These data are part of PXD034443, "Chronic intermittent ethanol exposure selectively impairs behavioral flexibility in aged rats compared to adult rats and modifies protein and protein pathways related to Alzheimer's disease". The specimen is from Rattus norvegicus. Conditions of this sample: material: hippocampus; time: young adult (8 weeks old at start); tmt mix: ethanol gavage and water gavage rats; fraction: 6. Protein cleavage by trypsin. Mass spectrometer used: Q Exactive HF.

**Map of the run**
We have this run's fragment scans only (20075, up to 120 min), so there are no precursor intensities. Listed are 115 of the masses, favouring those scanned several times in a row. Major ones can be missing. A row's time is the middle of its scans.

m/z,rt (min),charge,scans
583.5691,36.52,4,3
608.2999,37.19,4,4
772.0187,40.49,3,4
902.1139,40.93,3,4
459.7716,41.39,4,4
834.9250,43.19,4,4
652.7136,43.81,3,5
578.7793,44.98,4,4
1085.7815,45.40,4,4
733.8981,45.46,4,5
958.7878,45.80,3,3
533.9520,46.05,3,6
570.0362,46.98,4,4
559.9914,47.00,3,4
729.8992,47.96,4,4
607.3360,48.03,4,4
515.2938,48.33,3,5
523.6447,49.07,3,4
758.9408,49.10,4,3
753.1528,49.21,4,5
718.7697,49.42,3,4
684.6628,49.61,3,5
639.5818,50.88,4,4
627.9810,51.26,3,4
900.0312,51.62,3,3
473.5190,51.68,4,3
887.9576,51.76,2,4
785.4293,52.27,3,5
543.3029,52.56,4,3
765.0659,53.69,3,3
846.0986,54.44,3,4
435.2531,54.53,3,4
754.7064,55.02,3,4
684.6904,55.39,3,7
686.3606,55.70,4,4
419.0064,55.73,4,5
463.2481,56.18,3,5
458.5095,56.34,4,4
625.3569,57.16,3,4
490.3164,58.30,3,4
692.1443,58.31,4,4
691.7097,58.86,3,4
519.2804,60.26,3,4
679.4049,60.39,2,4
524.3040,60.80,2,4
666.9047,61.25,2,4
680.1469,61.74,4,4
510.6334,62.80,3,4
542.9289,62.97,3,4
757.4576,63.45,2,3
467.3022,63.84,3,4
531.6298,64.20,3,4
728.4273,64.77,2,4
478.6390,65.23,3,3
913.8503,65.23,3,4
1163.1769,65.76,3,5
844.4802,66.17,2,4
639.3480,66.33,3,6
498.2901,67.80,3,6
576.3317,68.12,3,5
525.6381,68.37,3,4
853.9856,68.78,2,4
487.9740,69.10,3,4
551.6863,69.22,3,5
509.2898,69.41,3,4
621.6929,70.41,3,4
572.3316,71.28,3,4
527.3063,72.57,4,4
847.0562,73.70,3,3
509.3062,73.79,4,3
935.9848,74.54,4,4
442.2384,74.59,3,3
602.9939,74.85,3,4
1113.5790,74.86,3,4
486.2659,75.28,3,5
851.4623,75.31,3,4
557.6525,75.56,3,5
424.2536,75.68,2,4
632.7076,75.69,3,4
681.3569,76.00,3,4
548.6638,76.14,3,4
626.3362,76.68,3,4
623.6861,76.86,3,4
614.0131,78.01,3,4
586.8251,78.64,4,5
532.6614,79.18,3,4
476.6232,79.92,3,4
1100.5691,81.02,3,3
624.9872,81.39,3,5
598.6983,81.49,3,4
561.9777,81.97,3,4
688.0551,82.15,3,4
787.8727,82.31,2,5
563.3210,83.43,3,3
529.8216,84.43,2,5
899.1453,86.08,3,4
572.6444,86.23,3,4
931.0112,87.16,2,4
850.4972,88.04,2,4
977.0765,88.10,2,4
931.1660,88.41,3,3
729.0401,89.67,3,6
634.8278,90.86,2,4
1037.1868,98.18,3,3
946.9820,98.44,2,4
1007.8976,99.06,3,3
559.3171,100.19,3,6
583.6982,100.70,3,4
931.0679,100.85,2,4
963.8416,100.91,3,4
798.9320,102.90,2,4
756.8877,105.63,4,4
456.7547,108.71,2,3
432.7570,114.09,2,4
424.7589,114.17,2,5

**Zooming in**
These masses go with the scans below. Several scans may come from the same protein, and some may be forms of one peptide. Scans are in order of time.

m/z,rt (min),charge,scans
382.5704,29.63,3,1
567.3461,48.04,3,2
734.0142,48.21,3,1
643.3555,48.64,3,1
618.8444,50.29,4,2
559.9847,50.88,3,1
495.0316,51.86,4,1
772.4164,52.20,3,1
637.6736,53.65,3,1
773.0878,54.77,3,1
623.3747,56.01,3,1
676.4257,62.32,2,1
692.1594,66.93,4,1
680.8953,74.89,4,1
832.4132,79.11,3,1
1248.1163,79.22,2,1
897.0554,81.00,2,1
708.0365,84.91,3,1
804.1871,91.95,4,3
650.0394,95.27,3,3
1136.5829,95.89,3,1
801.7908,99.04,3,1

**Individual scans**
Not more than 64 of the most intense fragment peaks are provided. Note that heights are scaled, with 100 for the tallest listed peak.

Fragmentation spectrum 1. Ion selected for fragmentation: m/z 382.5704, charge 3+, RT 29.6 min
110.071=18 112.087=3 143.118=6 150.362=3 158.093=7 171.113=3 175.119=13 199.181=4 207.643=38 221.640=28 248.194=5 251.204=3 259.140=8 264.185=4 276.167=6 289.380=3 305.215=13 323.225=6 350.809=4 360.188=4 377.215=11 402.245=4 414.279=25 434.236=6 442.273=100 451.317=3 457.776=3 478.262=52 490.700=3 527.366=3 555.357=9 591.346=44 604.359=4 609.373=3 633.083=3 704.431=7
Assignments: {"imm H": 110.071, "imm R-NH3": 112.087, "y1-NH3": 158.093, "y1": 175.119, "b1^2+": 221.640, "y2-NH3": 259.140, "y2": 276.167, "cleaved tag": 305.215, "y3-NH3": 360.188, "y3": 377.215, "a1": 414.279, "b1": 442.273, "y4": 478.262, "a2": 527.366, "b2": 555.357, "y5": 591.346, "y6": 704.431}
First choice: [TMTpro]-HIITTTR (99%)
From: 3'(2'),5'-bisphosphate nucleotidase 1 (Bpnt1, Q9Z1N4)

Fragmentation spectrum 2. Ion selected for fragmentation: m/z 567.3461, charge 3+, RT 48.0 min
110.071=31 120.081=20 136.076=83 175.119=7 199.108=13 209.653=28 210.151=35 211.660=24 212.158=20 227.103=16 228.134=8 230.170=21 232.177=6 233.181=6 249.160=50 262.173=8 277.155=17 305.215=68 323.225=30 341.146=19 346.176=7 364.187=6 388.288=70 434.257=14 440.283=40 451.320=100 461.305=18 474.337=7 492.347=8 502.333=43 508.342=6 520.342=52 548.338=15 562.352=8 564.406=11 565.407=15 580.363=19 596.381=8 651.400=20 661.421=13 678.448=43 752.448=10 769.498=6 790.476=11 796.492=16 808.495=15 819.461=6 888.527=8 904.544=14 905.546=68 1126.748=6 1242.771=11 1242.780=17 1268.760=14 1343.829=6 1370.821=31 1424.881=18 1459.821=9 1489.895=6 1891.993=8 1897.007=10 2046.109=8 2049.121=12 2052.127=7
Assignments: {"imm Y": 136.076, "a2": 249.160, "b2": 277.155, "cleaved tag": 305.215, "internal-PEN": 341.146, "b3-H2O": 346.176, "b3": 364.187, "y1": 451.320, "y2": 564.406, "y3-NH3": 661.421, "y3": 678.448, "b4": 796.492, "y5": 904.544}
First choice: YISK[TMTpro]PENLK[TMTpro] (99%)
From: Calcium binding protein 39 (Cab39, A0A0G2JZH0)

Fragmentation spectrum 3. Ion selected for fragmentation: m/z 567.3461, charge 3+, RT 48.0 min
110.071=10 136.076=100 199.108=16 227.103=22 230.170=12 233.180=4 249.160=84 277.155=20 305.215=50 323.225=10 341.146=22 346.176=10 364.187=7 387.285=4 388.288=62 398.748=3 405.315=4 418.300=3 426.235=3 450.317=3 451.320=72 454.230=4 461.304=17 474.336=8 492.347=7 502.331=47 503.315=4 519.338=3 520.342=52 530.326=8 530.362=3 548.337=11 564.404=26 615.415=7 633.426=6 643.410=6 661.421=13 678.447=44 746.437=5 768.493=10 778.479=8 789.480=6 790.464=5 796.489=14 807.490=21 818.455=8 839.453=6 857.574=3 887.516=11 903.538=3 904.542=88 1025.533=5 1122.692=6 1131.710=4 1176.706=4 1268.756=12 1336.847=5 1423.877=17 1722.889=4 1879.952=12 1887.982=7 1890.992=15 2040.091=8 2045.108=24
The same precursor as scan 2 and at about the same time. Shared peaks include scan 2's b2, b3, b4, y1, y2, y3 and y5.
Assignments: {"imm Y": 136.076, "internal-PE-CO": 199.108, "internal-PE": 227.103, "a2": 249.160, "b2": 277.155, "cleaved tag": 305.215, "internal-PEN": 341.146, "b3-H2O": 346.176, "b3": 364.187, "b4^2+": 398.748, "y1": 451.320, "internal-PENL": 454.230, "internal-SK[TMTpro]-CO": 492.347, "internal-SK[TMTpro]-H2O": 502.331, "internal-SK[TMTpro]": 520.342, "internal-K[TMTpro]P": 530.362, "y2": 564.404, "internal-ISK[TMTpro]-H2O": 615.415, "internal-ISK[TMTpro]": 633.426, "y3-NH3": 661.421, "y3": 678.447, "internal-SK[TMTpro]PE": 746.437, "a4": 768.493, "b4-H2O": 778.479, "y4-H2O": 789.480, "y4-NH3": 790.464, "b4": 796.489, "y4": 807.490, "y5-NH3": 887.516, "y5": 904.542, "y6": 1336.847, "y7": 1423.877}
First choice: YISK[TMTpro]PENLK[TMTpro] (99%)
From: Calcium binding protein 39 (Cab39, A0A0G2JZH0)

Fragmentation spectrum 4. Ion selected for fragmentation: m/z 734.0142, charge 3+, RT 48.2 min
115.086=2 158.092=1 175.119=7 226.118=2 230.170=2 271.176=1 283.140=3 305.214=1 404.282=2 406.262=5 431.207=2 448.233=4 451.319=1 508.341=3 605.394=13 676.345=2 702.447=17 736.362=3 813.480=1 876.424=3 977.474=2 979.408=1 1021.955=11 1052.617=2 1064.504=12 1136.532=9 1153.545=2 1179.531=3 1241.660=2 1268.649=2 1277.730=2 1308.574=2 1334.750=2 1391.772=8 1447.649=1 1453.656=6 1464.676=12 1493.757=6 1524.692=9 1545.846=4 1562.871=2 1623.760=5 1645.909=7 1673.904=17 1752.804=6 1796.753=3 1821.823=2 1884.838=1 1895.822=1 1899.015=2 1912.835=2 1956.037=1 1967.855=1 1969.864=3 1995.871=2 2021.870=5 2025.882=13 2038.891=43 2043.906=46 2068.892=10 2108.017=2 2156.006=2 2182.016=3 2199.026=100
Assignments: {"y1-NH3": 158.092, "y1": 175.119, "y2-NH3": 271.176, "cleaved tag": 305.214, "b1": 404.282, "y3-NH3": 431.207, "y3": 448.233, "y5": 676.345, "b4": 736.362, "y7": 876.424, "y8": 977.474, "y9": 1064.504, "b7": 1136.532, "y10": 1179.531, "y11": 1308.574, "y12-NH3": 1447.649, "b10": 1453.656, "y12": 1464.676, "b11": 1524.692, "b12": 1623.760, "b13": 1752.804, "y15": 1796.753, "a14": 1884.838, "b14-NH3": 1895.822, "b14": 1912.835}
First choice: [TMTpro]-VGC[Carbamidomethyl]DREDSTEAVEC[Carbamidomethyl]LR (99%)
From: Neuroligin-2 (Nlgn2, Q62888)
Probably mixed in: [TMTpro]-TPPQRPAPQGGPGQPQGM[Oxidation]QPPGK[TMTpro], 4+, precursor 733.90. Ions: y1 451.319, y2 508.341, y3 605.394, y4 702.447, b7 1052.617, b9 1277.730, b10 1334.750, b11 1391.772, b13 1545.846, b14 1673.904, b16 1899.015, b17 1956.037

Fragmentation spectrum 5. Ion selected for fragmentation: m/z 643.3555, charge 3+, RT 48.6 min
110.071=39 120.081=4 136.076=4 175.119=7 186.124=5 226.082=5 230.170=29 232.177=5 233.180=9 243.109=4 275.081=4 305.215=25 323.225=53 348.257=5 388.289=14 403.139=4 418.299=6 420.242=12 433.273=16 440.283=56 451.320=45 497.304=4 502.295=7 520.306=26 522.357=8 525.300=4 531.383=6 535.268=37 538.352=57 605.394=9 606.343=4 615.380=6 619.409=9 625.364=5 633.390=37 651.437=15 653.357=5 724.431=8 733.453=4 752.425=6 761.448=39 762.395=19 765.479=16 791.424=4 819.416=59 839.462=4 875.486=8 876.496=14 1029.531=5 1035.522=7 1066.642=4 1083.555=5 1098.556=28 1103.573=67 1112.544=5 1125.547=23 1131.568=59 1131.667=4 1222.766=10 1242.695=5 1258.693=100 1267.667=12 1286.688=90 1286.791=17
Assignments: {"cleaved tag": 305.215, "internal-QNC[Carbamidomethyl]": 403.139, "b1": 433.273, "y1": 451.320, "b2-H2O": 502.295, "b2": 520.306, "y2": 538.352, "a3": 605.394, "b3-H2O": 615.380, "b3": 633.390, "y3": 651.437, "a4": 733.453, "b4": 761.448, "y4": 765.479, "b5": 875.486, "b6": 1035.522}
First choice: [TMTpro]-QSLQNC[Carbamidomethyl]QNLSK[TMTpro] (99%)
From: Coiled coil domain containing 88A (Ccdc88a, A0A8I6A5W7)

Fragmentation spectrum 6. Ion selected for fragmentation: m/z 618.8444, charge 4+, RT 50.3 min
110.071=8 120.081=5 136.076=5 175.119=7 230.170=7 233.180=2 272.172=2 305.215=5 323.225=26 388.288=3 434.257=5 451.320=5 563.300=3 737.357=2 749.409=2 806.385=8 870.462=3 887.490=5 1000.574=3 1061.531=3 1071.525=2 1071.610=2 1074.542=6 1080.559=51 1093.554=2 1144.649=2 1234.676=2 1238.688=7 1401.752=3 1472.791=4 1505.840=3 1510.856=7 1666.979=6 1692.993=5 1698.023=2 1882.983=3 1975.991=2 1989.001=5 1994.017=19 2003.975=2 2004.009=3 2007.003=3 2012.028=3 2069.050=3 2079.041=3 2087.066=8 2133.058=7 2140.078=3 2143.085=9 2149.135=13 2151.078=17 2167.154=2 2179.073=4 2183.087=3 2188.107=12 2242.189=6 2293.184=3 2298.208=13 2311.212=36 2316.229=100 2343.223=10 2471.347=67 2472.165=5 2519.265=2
Assignments: no ion series assigned
First choice: no confident match

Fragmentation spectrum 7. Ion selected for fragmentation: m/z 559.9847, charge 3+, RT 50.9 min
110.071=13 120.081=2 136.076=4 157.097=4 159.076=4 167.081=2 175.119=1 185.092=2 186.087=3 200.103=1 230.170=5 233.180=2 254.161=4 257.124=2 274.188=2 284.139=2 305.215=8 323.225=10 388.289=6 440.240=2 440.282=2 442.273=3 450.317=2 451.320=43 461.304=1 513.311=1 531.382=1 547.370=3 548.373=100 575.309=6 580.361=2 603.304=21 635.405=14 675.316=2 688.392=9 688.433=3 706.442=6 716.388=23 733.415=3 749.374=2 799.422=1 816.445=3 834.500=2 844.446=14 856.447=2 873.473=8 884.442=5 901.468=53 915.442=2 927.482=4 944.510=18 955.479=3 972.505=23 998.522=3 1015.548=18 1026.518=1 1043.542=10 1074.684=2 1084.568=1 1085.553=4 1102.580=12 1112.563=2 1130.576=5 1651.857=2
Assignments: {"imm Y": 136.076, "internal-SP-CO": 157.097, "internal-AS": 159.076, "internal-SP-H2O": 167.081, "internal-SP": 185.092, "internal-QG": 186.087, "internal-GAA": 200.103, "b2": 254.161, "internal-QGA": 257.124, "internal-PW": 284.139, "cleaved tag": 305.215, "b3": 440.240, "y1": 451.320, "y2": 548.373, "a4": 575.309, "b4": 603.304, "y3": 635.405, "a5": 688.392, "y4-H2O": 688.433, "y4": 706.442, "b5": 716.388, "y6": 834.500, "b6": 844.446, "a7": 873.473, "b7-NH3": 884.442, "b7": 901.468, "a8": 944.510, "b8-NH3": 955.479, "b8": 972.505, "a9": 1015.548, "b9-NH3": 1026.518, "b9": 1043.542, "a10": 1102.580, "b10-H2O": 1112.563, "b10": 1130.576}
First choice: RPWYIQGAASPK[TMTpro] (99%)
From: Voltage-dependent calcium channel subunit alpha-2/delta-1 (Cacna2d1, P54290)

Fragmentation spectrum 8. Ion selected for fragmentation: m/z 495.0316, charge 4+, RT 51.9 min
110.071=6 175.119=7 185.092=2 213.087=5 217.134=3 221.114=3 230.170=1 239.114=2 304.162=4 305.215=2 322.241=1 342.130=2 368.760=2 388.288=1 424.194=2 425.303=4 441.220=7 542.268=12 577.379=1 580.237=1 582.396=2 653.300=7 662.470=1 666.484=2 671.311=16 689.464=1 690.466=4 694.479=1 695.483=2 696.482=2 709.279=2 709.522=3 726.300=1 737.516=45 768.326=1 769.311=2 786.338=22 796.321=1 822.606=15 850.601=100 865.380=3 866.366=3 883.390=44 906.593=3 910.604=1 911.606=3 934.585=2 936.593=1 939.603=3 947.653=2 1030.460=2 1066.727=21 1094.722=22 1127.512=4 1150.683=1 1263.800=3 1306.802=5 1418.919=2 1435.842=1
Assignments: {"imm H": 110.071, "y1": 175.119, "internal-PD-CO": 185.092, "internal-PD": 213.087, "y3^2+": 221.114, "internal-TH": 239.114, "y2": 304.162, "cleaved tag": 305.215, "internal-PDE": 342.130, "y3-NH3": 424.194, "y3": 441.220, "y4": 542.268, "internal-PDETH": 580.237, "y5-H2O": 653.300, "y5": 671.311, "internal-PDETHE": 709.279, "a1": 709.522, "b1": 737.516, "y6-H2O": 768.326, "y6-NH3": 769.311, "y6": 786.338, "a2": 822.606, "b2": 850.601, "y7-H2O": 865.380, "y7-NH3": 866.366, "y7": 883.390, "b3": 947.653, "y8": 1030.460, "a4": 1066.727, "b4": 1094.722, "y9": 1127.512, "b6": 1306.802, "b7": 1435.842}
First choice: [TMTpro]-K[TMTpro]LPFPDETHER (99%)
From: Glycosylphosphatidylinositol anchor attachment 1 (Gpaa1, F7EVW7)

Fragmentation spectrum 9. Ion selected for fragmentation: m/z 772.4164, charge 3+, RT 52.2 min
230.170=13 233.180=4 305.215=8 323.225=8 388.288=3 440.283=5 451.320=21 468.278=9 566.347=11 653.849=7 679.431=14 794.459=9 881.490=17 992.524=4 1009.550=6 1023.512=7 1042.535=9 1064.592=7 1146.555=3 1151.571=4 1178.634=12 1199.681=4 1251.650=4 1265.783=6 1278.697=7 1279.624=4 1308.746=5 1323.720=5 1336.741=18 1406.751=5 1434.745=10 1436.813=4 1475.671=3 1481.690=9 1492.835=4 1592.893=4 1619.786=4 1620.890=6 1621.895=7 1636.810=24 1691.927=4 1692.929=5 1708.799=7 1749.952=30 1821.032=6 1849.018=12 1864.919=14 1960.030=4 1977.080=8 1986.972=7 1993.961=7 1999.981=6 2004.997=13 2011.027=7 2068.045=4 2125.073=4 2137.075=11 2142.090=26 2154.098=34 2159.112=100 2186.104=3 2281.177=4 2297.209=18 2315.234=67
Assignments: no ion series assigned
First choice: no confident match

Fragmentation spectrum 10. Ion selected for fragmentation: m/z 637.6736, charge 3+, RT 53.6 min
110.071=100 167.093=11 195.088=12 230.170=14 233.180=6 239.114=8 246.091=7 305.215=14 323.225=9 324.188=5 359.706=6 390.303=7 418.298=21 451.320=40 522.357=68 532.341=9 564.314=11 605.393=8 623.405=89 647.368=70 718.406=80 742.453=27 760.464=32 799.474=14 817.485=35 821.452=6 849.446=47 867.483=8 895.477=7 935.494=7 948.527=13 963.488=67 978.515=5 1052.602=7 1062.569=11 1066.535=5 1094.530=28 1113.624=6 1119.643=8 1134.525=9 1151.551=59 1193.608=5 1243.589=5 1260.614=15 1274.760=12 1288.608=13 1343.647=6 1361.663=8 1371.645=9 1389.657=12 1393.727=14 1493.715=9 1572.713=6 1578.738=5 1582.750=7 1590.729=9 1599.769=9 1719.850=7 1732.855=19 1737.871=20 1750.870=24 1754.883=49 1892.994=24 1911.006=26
Assignments: {"imm H": 110.071, "internal-GH-CO": 167.093, "internal-GH": 195.088, "internal-HT": 239.114, "internal-MN": 246.091, "cleaved tag": 305.215, "a1": 390.303, "b1": 418.298, "y1": 451.320, "y2": 522.357, "b2": 532.341, "y3-H2O": 605.393, "y3": 623.405, "b3": 647.368, "b4": 718.406, "y4-H2O": 742.453, "y4": 760.464, "y5-H2O": 799.474, "y5": 817.485, "a5": 821.452, "b5": 849.446, "a6": 935.494, "y6": 948.527, "b6": 963.488, "y7": 1062.569, "a7": 1066.535, "b7": 1094.530, "b8-NH3": 1134.525, "b8": 1151.551, "y8": 1193.608, "a9": 1260.614, "b9": 1288.608, "y10-H2O": 1361.663, "b10-H2O": 1371.645, "b10": 1389.657, "y11": 1493.715, "prec": 1911.006}
First choice: [TMTpro]-INDAMNMGHTAK[TMTpro] (99%)
From: Ubiquinone biosynthesis protein COQ9, mitochondrial (Coq9, Q68FT1)

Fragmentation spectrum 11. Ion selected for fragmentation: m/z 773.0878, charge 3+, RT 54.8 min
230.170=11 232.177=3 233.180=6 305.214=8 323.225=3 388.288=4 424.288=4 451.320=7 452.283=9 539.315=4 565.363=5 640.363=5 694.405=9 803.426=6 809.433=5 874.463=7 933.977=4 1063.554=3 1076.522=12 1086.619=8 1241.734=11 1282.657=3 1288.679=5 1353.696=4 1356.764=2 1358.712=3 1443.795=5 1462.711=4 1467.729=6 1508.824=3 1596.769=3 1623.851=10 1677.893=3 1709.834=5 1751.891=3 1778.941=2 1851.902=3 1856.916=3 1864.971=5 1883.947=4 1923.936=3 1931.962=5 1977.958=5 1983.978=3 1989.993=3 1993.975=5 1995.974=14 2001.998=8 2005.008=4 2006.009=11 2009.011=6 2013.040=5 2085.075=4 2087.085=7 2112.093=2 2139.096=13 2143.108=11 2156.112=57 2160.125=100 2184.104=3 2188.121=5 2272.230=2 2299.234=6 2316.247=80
Assignments: {"cleaved tag": 305.214, "a1": 424.288, "y1": 451.320, "b1": 452.283, "b2": 539.315, "y2": 565.363, "b3": 640.363, "y3": 694.405, "b4": 803.426, "y4": 809.433, "b5": 874.463, "b11^2+": 933.977, "b7": 1076.522, "y5": 1241.734, "y6": 1356.764, "y7": 1443.795, "b8": 1508.824, "b9": 1623.851, "y9": 1677.893, "y10": 1778.941}
First choice: [TMTpro]-FSTYASDK[TMTpro]DENK[TMTpro] (99%)
From: Zinc finger CCCH domain-containing protein 15 (Zc3h15, Q6U6G5)

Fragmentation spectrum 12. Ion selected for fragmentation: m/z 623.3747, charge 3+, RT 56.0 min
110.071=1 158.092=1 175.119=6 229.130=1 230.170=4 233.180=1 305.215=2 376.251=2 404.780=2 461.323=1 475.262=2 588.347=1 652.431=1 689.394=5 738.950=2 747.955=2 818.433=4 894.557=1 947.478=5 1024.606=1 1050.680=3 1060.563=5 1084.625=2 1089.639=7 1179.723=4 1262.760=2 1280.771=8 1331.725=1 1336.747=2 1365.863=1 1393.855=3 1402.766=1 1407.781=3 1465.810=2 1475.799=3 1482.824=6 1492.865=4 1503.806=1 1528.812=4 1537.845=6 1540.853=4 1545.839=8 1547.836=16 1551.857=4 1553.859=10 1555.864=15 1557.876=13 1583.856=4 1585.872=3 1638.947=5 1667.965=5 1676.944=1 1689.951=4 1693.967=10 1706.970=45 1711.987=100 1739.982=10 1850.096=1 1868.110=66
Assignments: {"y1-NH3": 158.092, "y1": 175.119, "y2-NH3": 229.130, "cleaved tag": 305.215, "b1": 376.251, "b2^2+": 404.780, "b3^2+": 461.323, "y4": 475.262, "y5": 588.347, "y6": 689.394, "b8-H2O^2+": 738.950, "b8^2+": 747.955, "y7": 818.433, "y8": 947.478, "b4": 1050.680, "y9": 1060.563, "b5": 1179.723, "b6-H2O": 1262.760, "b6": 1280.771, "a7": 1365.863, "b7": 1393.855, "y10": 1492.865, "prec": 1868.110}
First choice: [TMTpro]-AK[TMTpro]IEETITQAR (99%)
From: Voltage-dependent calcium channel subunit alpha-2/delta-1 (Cacna2d1, P54290)

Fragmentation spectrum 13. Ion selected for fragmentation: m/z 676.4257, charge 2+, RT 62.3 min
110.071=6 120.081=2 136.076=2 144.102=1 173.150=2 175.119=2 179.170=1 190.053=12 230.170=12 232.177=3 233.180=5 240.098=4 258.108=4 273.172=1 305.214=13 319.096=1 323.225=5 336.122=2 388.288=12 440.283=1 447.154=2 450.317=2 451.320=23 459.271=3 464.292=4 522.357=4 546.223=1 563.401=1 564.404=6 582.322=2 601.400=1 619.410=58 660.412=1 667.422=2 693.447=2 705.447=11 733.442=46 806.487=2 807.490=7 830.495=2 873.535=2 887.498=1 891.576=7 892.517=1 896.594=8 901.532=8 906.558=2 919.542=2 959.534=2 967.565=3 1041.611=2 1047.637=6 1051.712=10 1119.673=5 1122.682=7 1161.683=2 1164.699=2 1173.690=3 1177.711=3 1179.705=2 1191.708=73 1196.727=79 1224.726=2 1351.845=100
Assignments: {"cleaved tag": 305.214, "y1": 451.320, "y6-NH3^2+": 459.271, "y2": 522.357, "y3-H2O": 601.400, "y3": 619.410, "prec-H2O^2+": 667.422, "a4": 705.447, "b4": 733.442, "b5": 830.495, "a6": 873.535, "b6": 901.532, "prec": 1351.845}
First choice: [TMTpro]-LIDSPAK[TMTpro] (75%)
From: APC membrane recruitment protein 3 (Amer3, D3ZHS8), if the peptide is right

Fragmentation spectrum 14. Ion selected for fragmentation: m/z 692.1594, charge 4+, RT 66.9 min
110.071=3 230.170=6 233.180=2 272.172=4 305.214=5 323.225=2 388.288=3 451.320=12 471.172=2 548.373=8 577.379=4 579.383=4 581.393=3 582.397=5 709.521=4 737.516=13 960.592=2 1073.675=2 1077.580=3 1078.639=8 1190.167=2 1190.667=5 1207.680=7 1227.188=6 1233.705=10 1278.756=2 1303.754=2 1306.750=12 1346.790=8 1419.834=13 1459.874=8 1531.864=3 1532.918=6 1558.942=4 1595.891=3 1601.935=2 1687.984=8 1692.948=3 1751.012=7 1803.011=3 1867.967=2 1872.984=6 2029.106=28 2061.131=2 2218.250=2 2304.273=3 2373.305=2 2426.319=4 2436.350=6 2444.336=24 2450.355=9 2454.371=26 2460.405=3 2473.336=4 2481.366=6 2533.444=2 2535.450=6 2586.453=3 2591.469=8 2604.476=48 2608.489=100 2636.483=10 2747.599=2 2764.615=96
Assignments: {"cleaved tag": 305.214, "y1": 451.320, "internal-PEDE": 471.172, "y2": 548.373, "a1": 709.521, "b1": 737.516, "y5": 960.592, "y6": 1073.675, "b4": 1078.639, "b5": 1207.680, "y7": 1233.705, "a6": 1278.756, "b6": 1306.750, "y8": 1346.790, "b7": 1419.834, "y9": 1459.874, "b8": 1532.918, "y10": 1558.942, "y11": 1687.984, "b9": 1692.948, "y12": 1803.011, "y14": 2029.106, "b13": 2218.250}
First choice: [TMTpro]-K[TMTpro]PEDEVLIC[Carbamidomethyl]IQQRPK[TMTpro] (99%)
From: Calpain-5 (Capn5, Q8R4C0)

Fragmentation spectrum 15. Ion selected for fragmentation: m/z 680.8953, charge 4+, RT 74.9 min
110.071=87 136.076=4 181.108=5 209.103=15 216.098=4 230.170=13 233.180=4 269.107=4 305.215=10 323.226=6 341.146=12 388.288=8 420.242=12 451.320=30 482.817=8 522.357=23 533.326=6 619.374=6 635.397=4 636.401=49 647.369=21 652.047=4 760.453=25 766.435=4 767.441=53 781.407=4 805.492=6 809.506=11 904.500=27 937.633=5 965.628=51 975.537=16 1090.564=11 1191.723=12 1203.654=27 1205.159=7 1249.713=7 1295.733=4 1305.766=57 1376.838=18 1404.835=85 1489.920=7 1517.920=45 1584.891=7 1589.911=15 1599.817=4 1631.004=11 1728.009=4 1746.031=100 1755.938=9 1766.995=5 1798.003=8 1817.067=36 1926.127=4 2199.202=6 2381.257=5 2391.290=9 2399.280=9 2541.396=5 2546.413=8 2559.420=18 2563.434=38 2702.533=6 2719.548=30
Assignments: {"imm H": 110.071, "internal-AH-CO": 181.108, "internal-AH": 209.103, "internal-HM": 269.107, "cleaved tag": 305.215, "internal-PEN": 341.146, "b1": 420.242, "y1": 451.320, "y2": 522.357, "b2": 533.326, "y3-NH3": 619.374, "y3": 636.401, "b12^3+": 652.047, "y4": 767.441, "y5": 904.500, "a3": 937.633, "b3": 965.628, "y6": 975.537, "y7": 1090.564, "b5": 1191.723, "y8": 1203.654, "b6": 1305.766, "a7": 1376.838, "b7": 1404.835, "a8": 1489.920, "b8": 1517.920, "b9": 1631.004, "b10-H2O": 1728.009, "b10": 1746.031, "y13": 1755.938, "b11": 1817.067, "b14": 2199.202}
First choice: [TMTpro]-DLK[TMTpro]PENVLLDAHMNAK[TMTpro] (99%)
From: 5'-AMP-activated protein kinase catalytic subunit alpha-1 (Prkaa1, P54645)

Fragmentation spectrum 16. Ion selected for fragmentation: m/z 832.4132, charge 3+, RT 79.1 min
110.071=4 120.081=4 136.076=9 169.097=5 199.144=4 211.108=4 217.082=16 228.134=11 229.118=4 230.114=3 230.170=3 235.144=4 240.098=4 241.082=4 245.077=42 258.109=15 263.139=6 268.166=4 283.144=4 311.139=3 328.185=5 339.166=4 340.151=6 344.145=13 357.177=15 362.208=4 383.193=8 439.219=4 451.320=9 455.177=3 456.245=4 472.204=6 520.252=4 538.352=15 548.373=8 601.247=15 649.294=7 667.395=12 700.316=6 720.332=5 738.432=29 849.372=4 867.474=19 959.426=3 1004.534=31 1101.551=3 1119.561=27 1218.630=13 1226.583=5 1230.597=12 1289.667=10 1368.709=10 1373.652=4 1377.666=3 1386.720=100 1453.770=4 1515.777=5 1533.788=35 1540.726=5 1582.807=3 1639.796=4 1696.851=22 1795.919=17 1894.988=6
Assignments: {"imm H": 110.071, "imm F": 120.081, "imm Y": 136.076, "internal-PA": 169.097, "internal-VV": 199.144, "internal-EV-H2O": 211.108, "a2": 217.082, "internal-VQ": 228.134, "internal-EV": 229.118, "internal-QE-CO": 230.114, "internal-VY-CO": 235.144, "internal-QE-H2O": 240.098, "b2": 245.077, "internal-QE": 258.109, "internal-VY": 263.139, "internal-PAV": 268.166, "internal-YF-CO": 283.144, "internal-YF": 311.139, "internal-EVV": 328.185, "internal-EVQ-H2O": 339.166, "b3": 344.145, "internal-EVQ": 357.177, "internal-VVY": 362.208, "internal-PAVD": 383.193, "y1": 451.320, "b4-NH3": 455.177, "internal-VQEV": 456.245, "b4": 472.204, "internal-PAVDH": 520.252, "y2": 538.352, "b5": 601.247, "internal-PAVDHE": 649.294, "y3": 667.395, "b6": 700.316, "y4": 738.432, "y5": 867.474, "y6": 1004.534, "y7-H2O": 1101.551, "y7": 1119.561, "y8": 1218.630, "y9": 1289.667, "y10-H2O": 1368.709, "y10": 1386.720, "y11-H2O": 1515.777, "y11": 1533.788, "y12": 1696.851, "y13": 1795.919, "y14": 1894.988}
First choice: DEVQEVVYFPAVDHEAESK[TMTpro] (99%)
From: Secernin-1 (Scrn1, Q6AY84)

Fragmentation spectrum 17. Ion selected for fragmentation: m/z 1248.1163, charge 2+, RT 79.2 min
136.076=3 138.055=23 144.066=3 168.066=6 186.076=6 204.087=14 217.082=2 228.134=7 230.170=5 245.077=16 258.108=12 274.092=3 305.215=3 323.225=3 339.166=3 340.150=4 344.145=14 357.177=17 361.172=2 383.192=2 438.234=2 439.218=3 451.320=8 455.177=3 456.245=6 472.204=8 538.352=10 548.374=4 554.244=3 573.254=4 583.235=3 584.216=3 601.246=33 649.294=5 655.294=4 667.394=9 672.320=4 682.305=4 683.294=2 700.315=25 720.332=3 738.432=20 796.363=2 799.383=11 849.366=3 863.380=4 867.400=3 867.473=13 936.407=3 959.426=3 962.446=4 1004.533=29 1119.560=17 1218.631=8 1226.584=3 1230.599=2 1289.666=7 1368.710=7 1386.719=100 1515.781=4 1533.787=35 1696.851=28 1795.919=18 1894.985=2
The same neutral mass as scan 16, in a different charge state and at about the same time. Shared peaks include that scan's y7, y8, y9, y10, y11, y12, y13 and y14.
Assignments: {"imm Y": 136.076, "a2": 217.082, "internal-VQ": 228.134, "b2": 245.077, "internal-QE": 258.108, "cleaved tag": 305.215, "internal-EVQ-H2O": 339.166, "b3": 344.145, "internal-EVQ": 357.177, "internal-PAVD": 383.192, "y1": 451.320, "b4-NH3": 455.177, "internal-VQEV": 456.245, "b4": 472.204, "y2": 538.352, "a5": 573.254, "b5-H2O": 583.235, "b5-NH3": 584.216, "b5": 601.246, "internal-PAVDHE": 649.294, "y3": 667.394, "a6": 672.320, "b6-H2O": 682.305, "b6-NH3": 683.294, "b6": 700.315, "y4": 738.432, "b7": 799.383, "y5": 867.473, "b8": 962.446, "y6": 1004.533, "y7": 1119.560, "y8": 1218.631, "y9": 1289.666, "y10-H2O": 1368.710, "y10": 1386.719, "y11-H2O": 1515.781, "y11": 1533.787, "y12": 1696.851, "y13": 1795.919, "y14": 1894.985}
First choice: DEVQEVVYFPAVDHEAESK[TMTpro] (99%)
From: Secernin-1 (Scrn1, Q6AY84)

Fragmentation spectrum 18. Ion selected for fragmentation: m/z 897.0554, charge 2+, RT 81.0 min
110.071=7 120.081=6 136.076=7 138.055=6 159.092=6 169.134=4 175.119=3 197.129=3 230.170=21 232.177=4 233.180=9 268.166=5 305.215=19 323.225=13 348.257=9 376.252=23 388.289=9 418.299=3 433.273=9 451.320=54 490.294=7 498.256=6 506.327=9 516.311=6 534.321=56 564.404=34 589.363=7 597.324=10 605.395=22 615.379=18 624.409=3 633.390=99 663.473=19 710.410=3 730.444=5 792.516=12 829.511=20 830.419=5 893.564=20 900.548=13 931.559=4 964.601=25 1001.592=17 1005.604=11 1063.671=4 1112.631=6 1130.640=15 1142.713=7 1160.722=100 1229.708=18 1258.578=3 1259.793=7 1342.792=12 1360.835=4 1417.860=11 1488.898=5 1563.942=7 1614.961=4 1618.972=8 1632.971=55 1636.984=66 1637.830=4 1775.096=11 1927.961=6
Assignments: {"internal-VP-CO": 169.134, "internal-VP": 197.129, "internal-PVA": 268.166, "cleaved tag": 305.215, "a1": 348.257, "b1": 376.252, "b2": 433.273, "y1": 451.320, "internal-PVATE": 498.256, "a3": 506.327, "b3-H2O": 516.311, "b3": 534.321, "y2": 564.404, "internal-PVATEV": 597.324, "a4": 605.395, "b4-H2O": 615.379, "b4": 633.390, "y3": 663.473, "b5": 730.444, "y4": 792.516, "b6": 829.511, "y5": 893.564, "b7": 900.548, "y6": 964.601, "b8": 1001.592, "y7": 1063.671, "b9-H2O": 1112.631, "b9": 1130.640, "y8-H2O": 1142.713, "y8": 1160.722, "b10": 1229.708, "y9": 1259.793, "b11": 1342.792, "y10": 1360.835, "y11": 1417.860}
First choice: [TMTpro]-AGTVPVATEVLK[TMTpro] (99%)
From: RCG43087, isoform CRA_a (Plekha2, A6IW22)

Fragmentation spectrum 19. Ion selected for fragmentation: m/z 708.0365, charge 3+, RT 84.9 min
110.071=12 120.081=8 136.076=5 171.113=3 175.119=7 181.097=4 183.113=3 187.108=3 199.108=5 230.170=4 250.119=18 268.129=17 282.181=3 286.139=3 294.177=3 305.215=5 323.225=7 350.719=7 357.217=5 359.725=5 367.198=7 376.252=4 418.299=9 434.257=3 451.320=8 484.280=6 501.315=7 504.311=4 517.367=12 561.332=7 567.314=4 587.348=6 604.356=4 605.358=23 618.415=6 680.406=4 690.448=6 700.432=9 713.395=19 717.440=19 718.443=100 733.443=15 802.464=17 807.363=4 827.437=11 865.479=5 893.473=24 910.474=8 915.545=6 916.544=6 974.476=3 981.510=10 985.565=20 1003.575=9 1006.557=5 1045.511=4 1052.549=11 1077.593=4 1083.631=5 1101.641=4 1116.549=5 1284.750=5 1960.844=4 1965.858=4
Assignments: {"y1": 175.119, "cleaved tag": 305.215, "b1": 418.299, "y4": 501.315, "b2": 517.367, "b3": 618.415, "y6": 713.395, "b4": 733.443, "y7": 827.437, "a5": 865.479, "b5": 893.473, "y8-CH4SO": 910.474, "y8": 974.476, "y9-CH4SO": 981.510, "b6": 1006.557, "y9": 1045.511, "y10-CH4SO": 1052.549, "b7": 1077.593, "y10": 1116.549}
First choice: [TMTpro]-LVTDC[Carbamidomethyl]IAAM[Oxidation]NPDNVLR (99%)
From: 3'(2'),5'-bisphosphate nucleotidase 1 (Bpnt1, Q9Z1N4)

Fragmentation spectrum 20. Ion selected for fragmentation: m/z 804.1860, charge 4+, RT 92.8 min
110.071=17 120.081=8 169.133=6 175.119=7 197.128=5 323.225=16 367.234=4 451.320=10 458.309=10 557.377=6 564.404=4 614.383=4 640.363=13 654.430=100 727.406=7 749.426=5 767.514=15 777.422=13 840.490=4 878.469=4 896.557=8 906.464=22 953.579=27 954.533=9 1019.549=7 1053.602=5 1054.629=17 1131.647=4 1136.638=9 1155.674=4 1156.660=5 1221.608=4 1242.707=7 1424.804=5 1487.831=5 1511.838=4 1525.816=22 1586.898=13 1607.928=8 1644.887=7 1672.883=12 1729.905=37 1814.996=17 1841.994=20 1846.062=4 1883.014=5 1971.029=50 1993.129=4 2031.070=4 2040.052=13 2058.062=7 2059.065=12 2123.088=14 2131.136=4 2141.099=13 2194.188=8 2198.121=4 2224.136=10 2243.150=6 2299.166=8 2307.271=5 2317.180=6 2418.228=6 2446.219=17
Assignments: no ion series assigned
First choice: no confident match

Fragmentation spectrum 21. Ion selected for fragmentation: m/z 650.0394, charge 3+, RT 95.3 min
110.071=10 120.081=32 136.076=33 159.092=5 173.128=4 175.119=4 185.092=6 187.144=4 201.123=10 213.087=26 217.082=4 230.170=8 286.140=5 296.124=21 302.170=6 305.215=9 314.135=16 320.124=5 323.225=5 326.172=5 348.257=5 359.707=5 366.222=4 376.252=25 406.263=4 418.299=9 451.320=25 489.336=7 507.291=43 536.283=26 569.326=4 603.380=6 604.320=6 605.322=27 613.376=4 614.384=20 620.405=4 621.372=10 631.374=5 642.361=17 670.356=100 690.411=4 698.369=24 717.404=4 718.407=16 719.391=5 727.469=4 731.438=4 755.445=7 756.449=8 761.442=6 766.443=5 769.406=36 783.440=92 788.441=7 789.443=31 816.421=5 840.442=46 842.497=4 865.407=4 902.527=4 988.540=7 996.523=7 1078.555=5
Assignments: {"imm F": 120.081, "imm Y": 136.076, "cleaved tag": 305.215, "internal-GFD": 320.124, "y1": 451.320, "b3": 605.322, "y2": 614.384, "a4": 690.411, "b4": 718.407, "y3": 727.469, "b5": 789.443, "y4": 842.497, "b6": 902.527}
First choice: [TMTpro]-GENLAIGFDIYK[TMTpro] (99%)
From: Calpain-5 (Capn5, Q8R4C0)

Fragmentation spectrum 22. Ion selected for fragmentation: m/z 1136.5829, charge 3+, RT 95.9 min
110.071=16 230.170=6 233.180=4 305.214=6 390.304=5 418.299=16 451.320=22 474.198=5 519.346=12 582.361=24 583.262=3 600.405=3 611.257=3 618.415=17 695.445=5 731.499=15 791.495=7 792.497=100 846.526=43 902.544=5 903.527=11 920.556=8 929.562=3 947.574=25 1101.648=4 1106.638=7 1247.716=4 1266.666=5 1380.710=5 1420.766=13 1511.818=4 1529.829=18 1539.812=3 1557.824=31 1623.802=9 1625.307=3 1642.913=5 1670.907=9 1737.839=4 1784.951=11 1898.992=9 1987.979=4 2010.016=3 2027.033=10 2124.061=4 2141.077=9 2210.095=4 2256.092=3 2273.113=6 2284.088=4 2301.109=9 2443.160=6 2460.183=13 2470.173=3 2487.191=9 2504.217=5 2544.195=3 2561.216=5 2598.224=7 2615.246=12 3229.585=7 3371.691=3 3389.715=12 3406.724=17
Assignments: {"imm H": 110.071, "cleaved tag": 305.214, "a1": 390.304, "b1": 418.299, "y1": 451.320, "internal-PGFGD": 474.198, "b2": 519.346, "y2": 582.361, "b3-H2O": 600.405, "internal-PGFGDH": 611.257, "b3": 618.415, "y3": 695.445, "b4": 731.499, "y4": 792.497, "b5": 846.526, "y5-NH3": 903.527, "y5": 920.556, "b6-H2O": 929.562, "b6": 947.574, "b8": 1101.648, "y6": 1106.638, "y7": 1266.666, "y8": 1380.710, "b11": 1420.766, "a12": 1529.829, "b12-H2O": 1539.812, "b12": 1557.824, "y10": 1623.802, "a13": 1642.913, "b13": 1670.907, "y11": 1737.839, "b14": 1784.951, "b15": 1898.992, "y13": 1987.979, "b16-H2O": 2010.016, "b17-H2O": 2124.061, "b18-H2O": 2284.088, "y18-H2O": 2443.160, "b19-H2O": 2470.173, "y19-H2O": 2544.195, "b20-H2O": 2598.224}
First choice: [TMTpro]-LTVIDTPGFGDHINNENC[Carbamidomethyl]WQPIMK[TMTpro] (99%)
From: Septin-9 (Septin9, Q9QZR6)

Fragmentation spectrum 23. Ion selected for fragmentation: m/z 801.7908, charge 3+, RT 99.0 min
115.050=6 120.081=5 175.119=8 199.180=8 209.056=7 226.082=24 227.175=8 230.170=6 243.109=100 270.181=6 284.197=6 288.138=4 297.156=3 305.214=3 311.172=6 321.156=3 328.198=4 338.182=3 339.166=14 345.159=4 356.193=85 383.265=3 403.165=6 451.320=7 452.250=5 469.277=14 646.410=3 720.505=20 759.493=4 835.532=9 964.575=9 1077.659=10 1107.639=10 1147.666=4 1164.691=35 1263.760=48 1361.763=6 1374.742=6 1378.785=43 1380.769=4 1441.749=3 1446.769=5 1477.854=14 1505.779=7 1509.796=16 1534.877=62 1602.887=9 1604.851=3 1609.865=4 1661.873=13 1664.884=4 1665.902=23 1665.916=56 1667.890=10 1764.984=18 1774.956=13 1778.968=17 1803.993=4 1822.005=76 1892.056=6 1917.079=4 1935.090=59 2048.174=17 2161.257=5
Assignments: {"y1": 175.119, "internal-LI-CO": 199.180, "b2-NH3": 226.082, "internal-LI": 227.175, "b2": 243.109, "internal-LGV": 270.181, "internal-ILG": 284.197, "internal-GVM": 288.138, "cleaved tag": 305.214, "a3": 328.198, "b3-H2O": 338.182, "b3-NH3": 339.166, "internal-GVMG": 345.159, "b3": 356.193, "internal-ILGV": 383.265, "internal-MGVD": 403.165, "b4-NH3": 452.250, "b4": 469.277, "y3": 720.505, "y4": 835.532, "y5": 964.575, "y6": 1077.659, "y7-NH3": 1147.666, "y7": 1164.691, "y8": 1263.760, "y9-NH3": 1361.763, "y9": 1378.785, "y10": 1477.854, "y11": 1534.877, "y12": 1665.916, "y13": 1764.984, "y14-H2O": 1803.993, "y14": 1822.005, "y15-H2O": 1917.079, "y15": 1935.090, "y16": 2048.174, "y17": 2161.257}
First choice: NQLILGVMGVDVSLEDIK[TMTpro]R (99%)
From: Voltage-dependent calcium channel subunit alpha-2/delta-1 (Cacna2d1, P54290)

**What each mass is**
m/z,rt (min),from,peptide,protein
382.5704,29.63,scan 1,[TMTpro]-HIITTTR,Bpnt1
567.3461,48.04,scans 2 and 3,YISK[TMTpro]PENLK[TMTpro],Cab39
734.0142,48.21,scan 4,[TMTpro]-VGC[Carbamidomethyl]DREDSTEAVEC[Carbamidomethyl]LR,Nlgn2
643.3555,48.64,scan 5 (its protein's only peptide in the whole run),[TMTpro]-QSLQNC[Carbamidomethyl]QNLSK[TMTpro],Ccdc88a (rests on one peptide)
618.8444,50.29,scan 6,no label,-
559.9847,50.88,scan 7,RPWYIQGAASPK[TMTpro],Cacna2d1
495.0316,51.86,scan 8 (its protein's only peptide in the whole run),[TMTpro]-K[TMTpro]LPFPDETHER,Gpaa1 (rests on one peptide)
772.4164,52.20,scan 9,no label,-
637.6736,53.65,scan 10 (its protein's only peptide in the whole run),[TMTpro]-INDAMNMGHTAK[TMTpro],Coq9 (rests on one peptide)
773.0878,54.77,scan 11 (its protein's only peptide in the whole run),[TMTpro]-FSTYASDK[TMTpro]DENK[TMTpro],Zc3h15 (rests on one peptide)
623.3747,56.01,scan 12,[TMTpro]-AK[TMTpro]IEETITQAR,Cacna2d1
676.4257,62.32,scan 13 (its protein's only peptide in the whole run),[TMTpro]-LIDSPAK[TMTpro] (uncertain),"Amer3, if the peptide is right (rests on one peptide)"
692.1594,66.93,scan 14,[TMTpro]-K[TMTpro]PEDEVLIC[Carbamidomethyl]IQQRPK[TMTpro],Capn5
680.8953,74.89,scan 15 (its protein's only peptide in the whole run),[TMTpro]-DLK[TMTpro]PENVLLDAHMNAK[TMTpro],Prkaa1 (rests on one peptide)
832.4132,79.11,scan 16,DEVQEVVYFPAVDHEAESK[TMTpro],Scrn1
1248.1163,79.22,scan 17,DEVQEVVYFPAVDHEAESK[TMTpro],Scrn1
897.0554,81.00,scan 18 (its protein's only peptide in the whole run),[TMTpro]-AGTVPVATEVLK[TMTpro],Plekha2 (rests on one peptide)
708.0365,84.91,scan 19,[TMTpro]-LVTDC[Carbamidomethyl]IAAM[Oxidation]NPDNVLR,Bpnt1
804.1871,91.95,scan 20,no label,-
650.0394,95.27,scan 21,[TMTpro]-GENLAIGFDIYK[TMTpro],Capn5
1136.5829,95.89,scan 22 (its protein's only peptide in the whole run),[TMTpro]-LTVIDTPGFGDHINNENC[Carbamidomethyl]WQPIMK[TMTpro],Septin9 (rests on one peptide)
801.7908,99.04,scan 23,NQLILGVMGVDVSLEDIK[TMTpro]R,Cacna2d1

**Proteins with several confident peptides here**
- Scans 1 and 19: 2 peptides of 3'(2'),5'-bisphosphate nucleotidase 1 (Bpnt1, Q9Z1N4). These scans cover residues 190-196 and 202-217 of its 308 residues.
- Scans 7, 12 and 23: 3 peptides of Voltage-dependent calcium channel subunit alpha-2/delta-1 (Cacna2d1, P54290). These scans cover residues 240-251, 480-498 and 614-624 of its 1091 residues.
- Scans 14 and 21: 2 peptides of Calpain-5 (Capn5, Q8R4C0). These scans cover residues 396-410 and 419-430 of its 640 residues.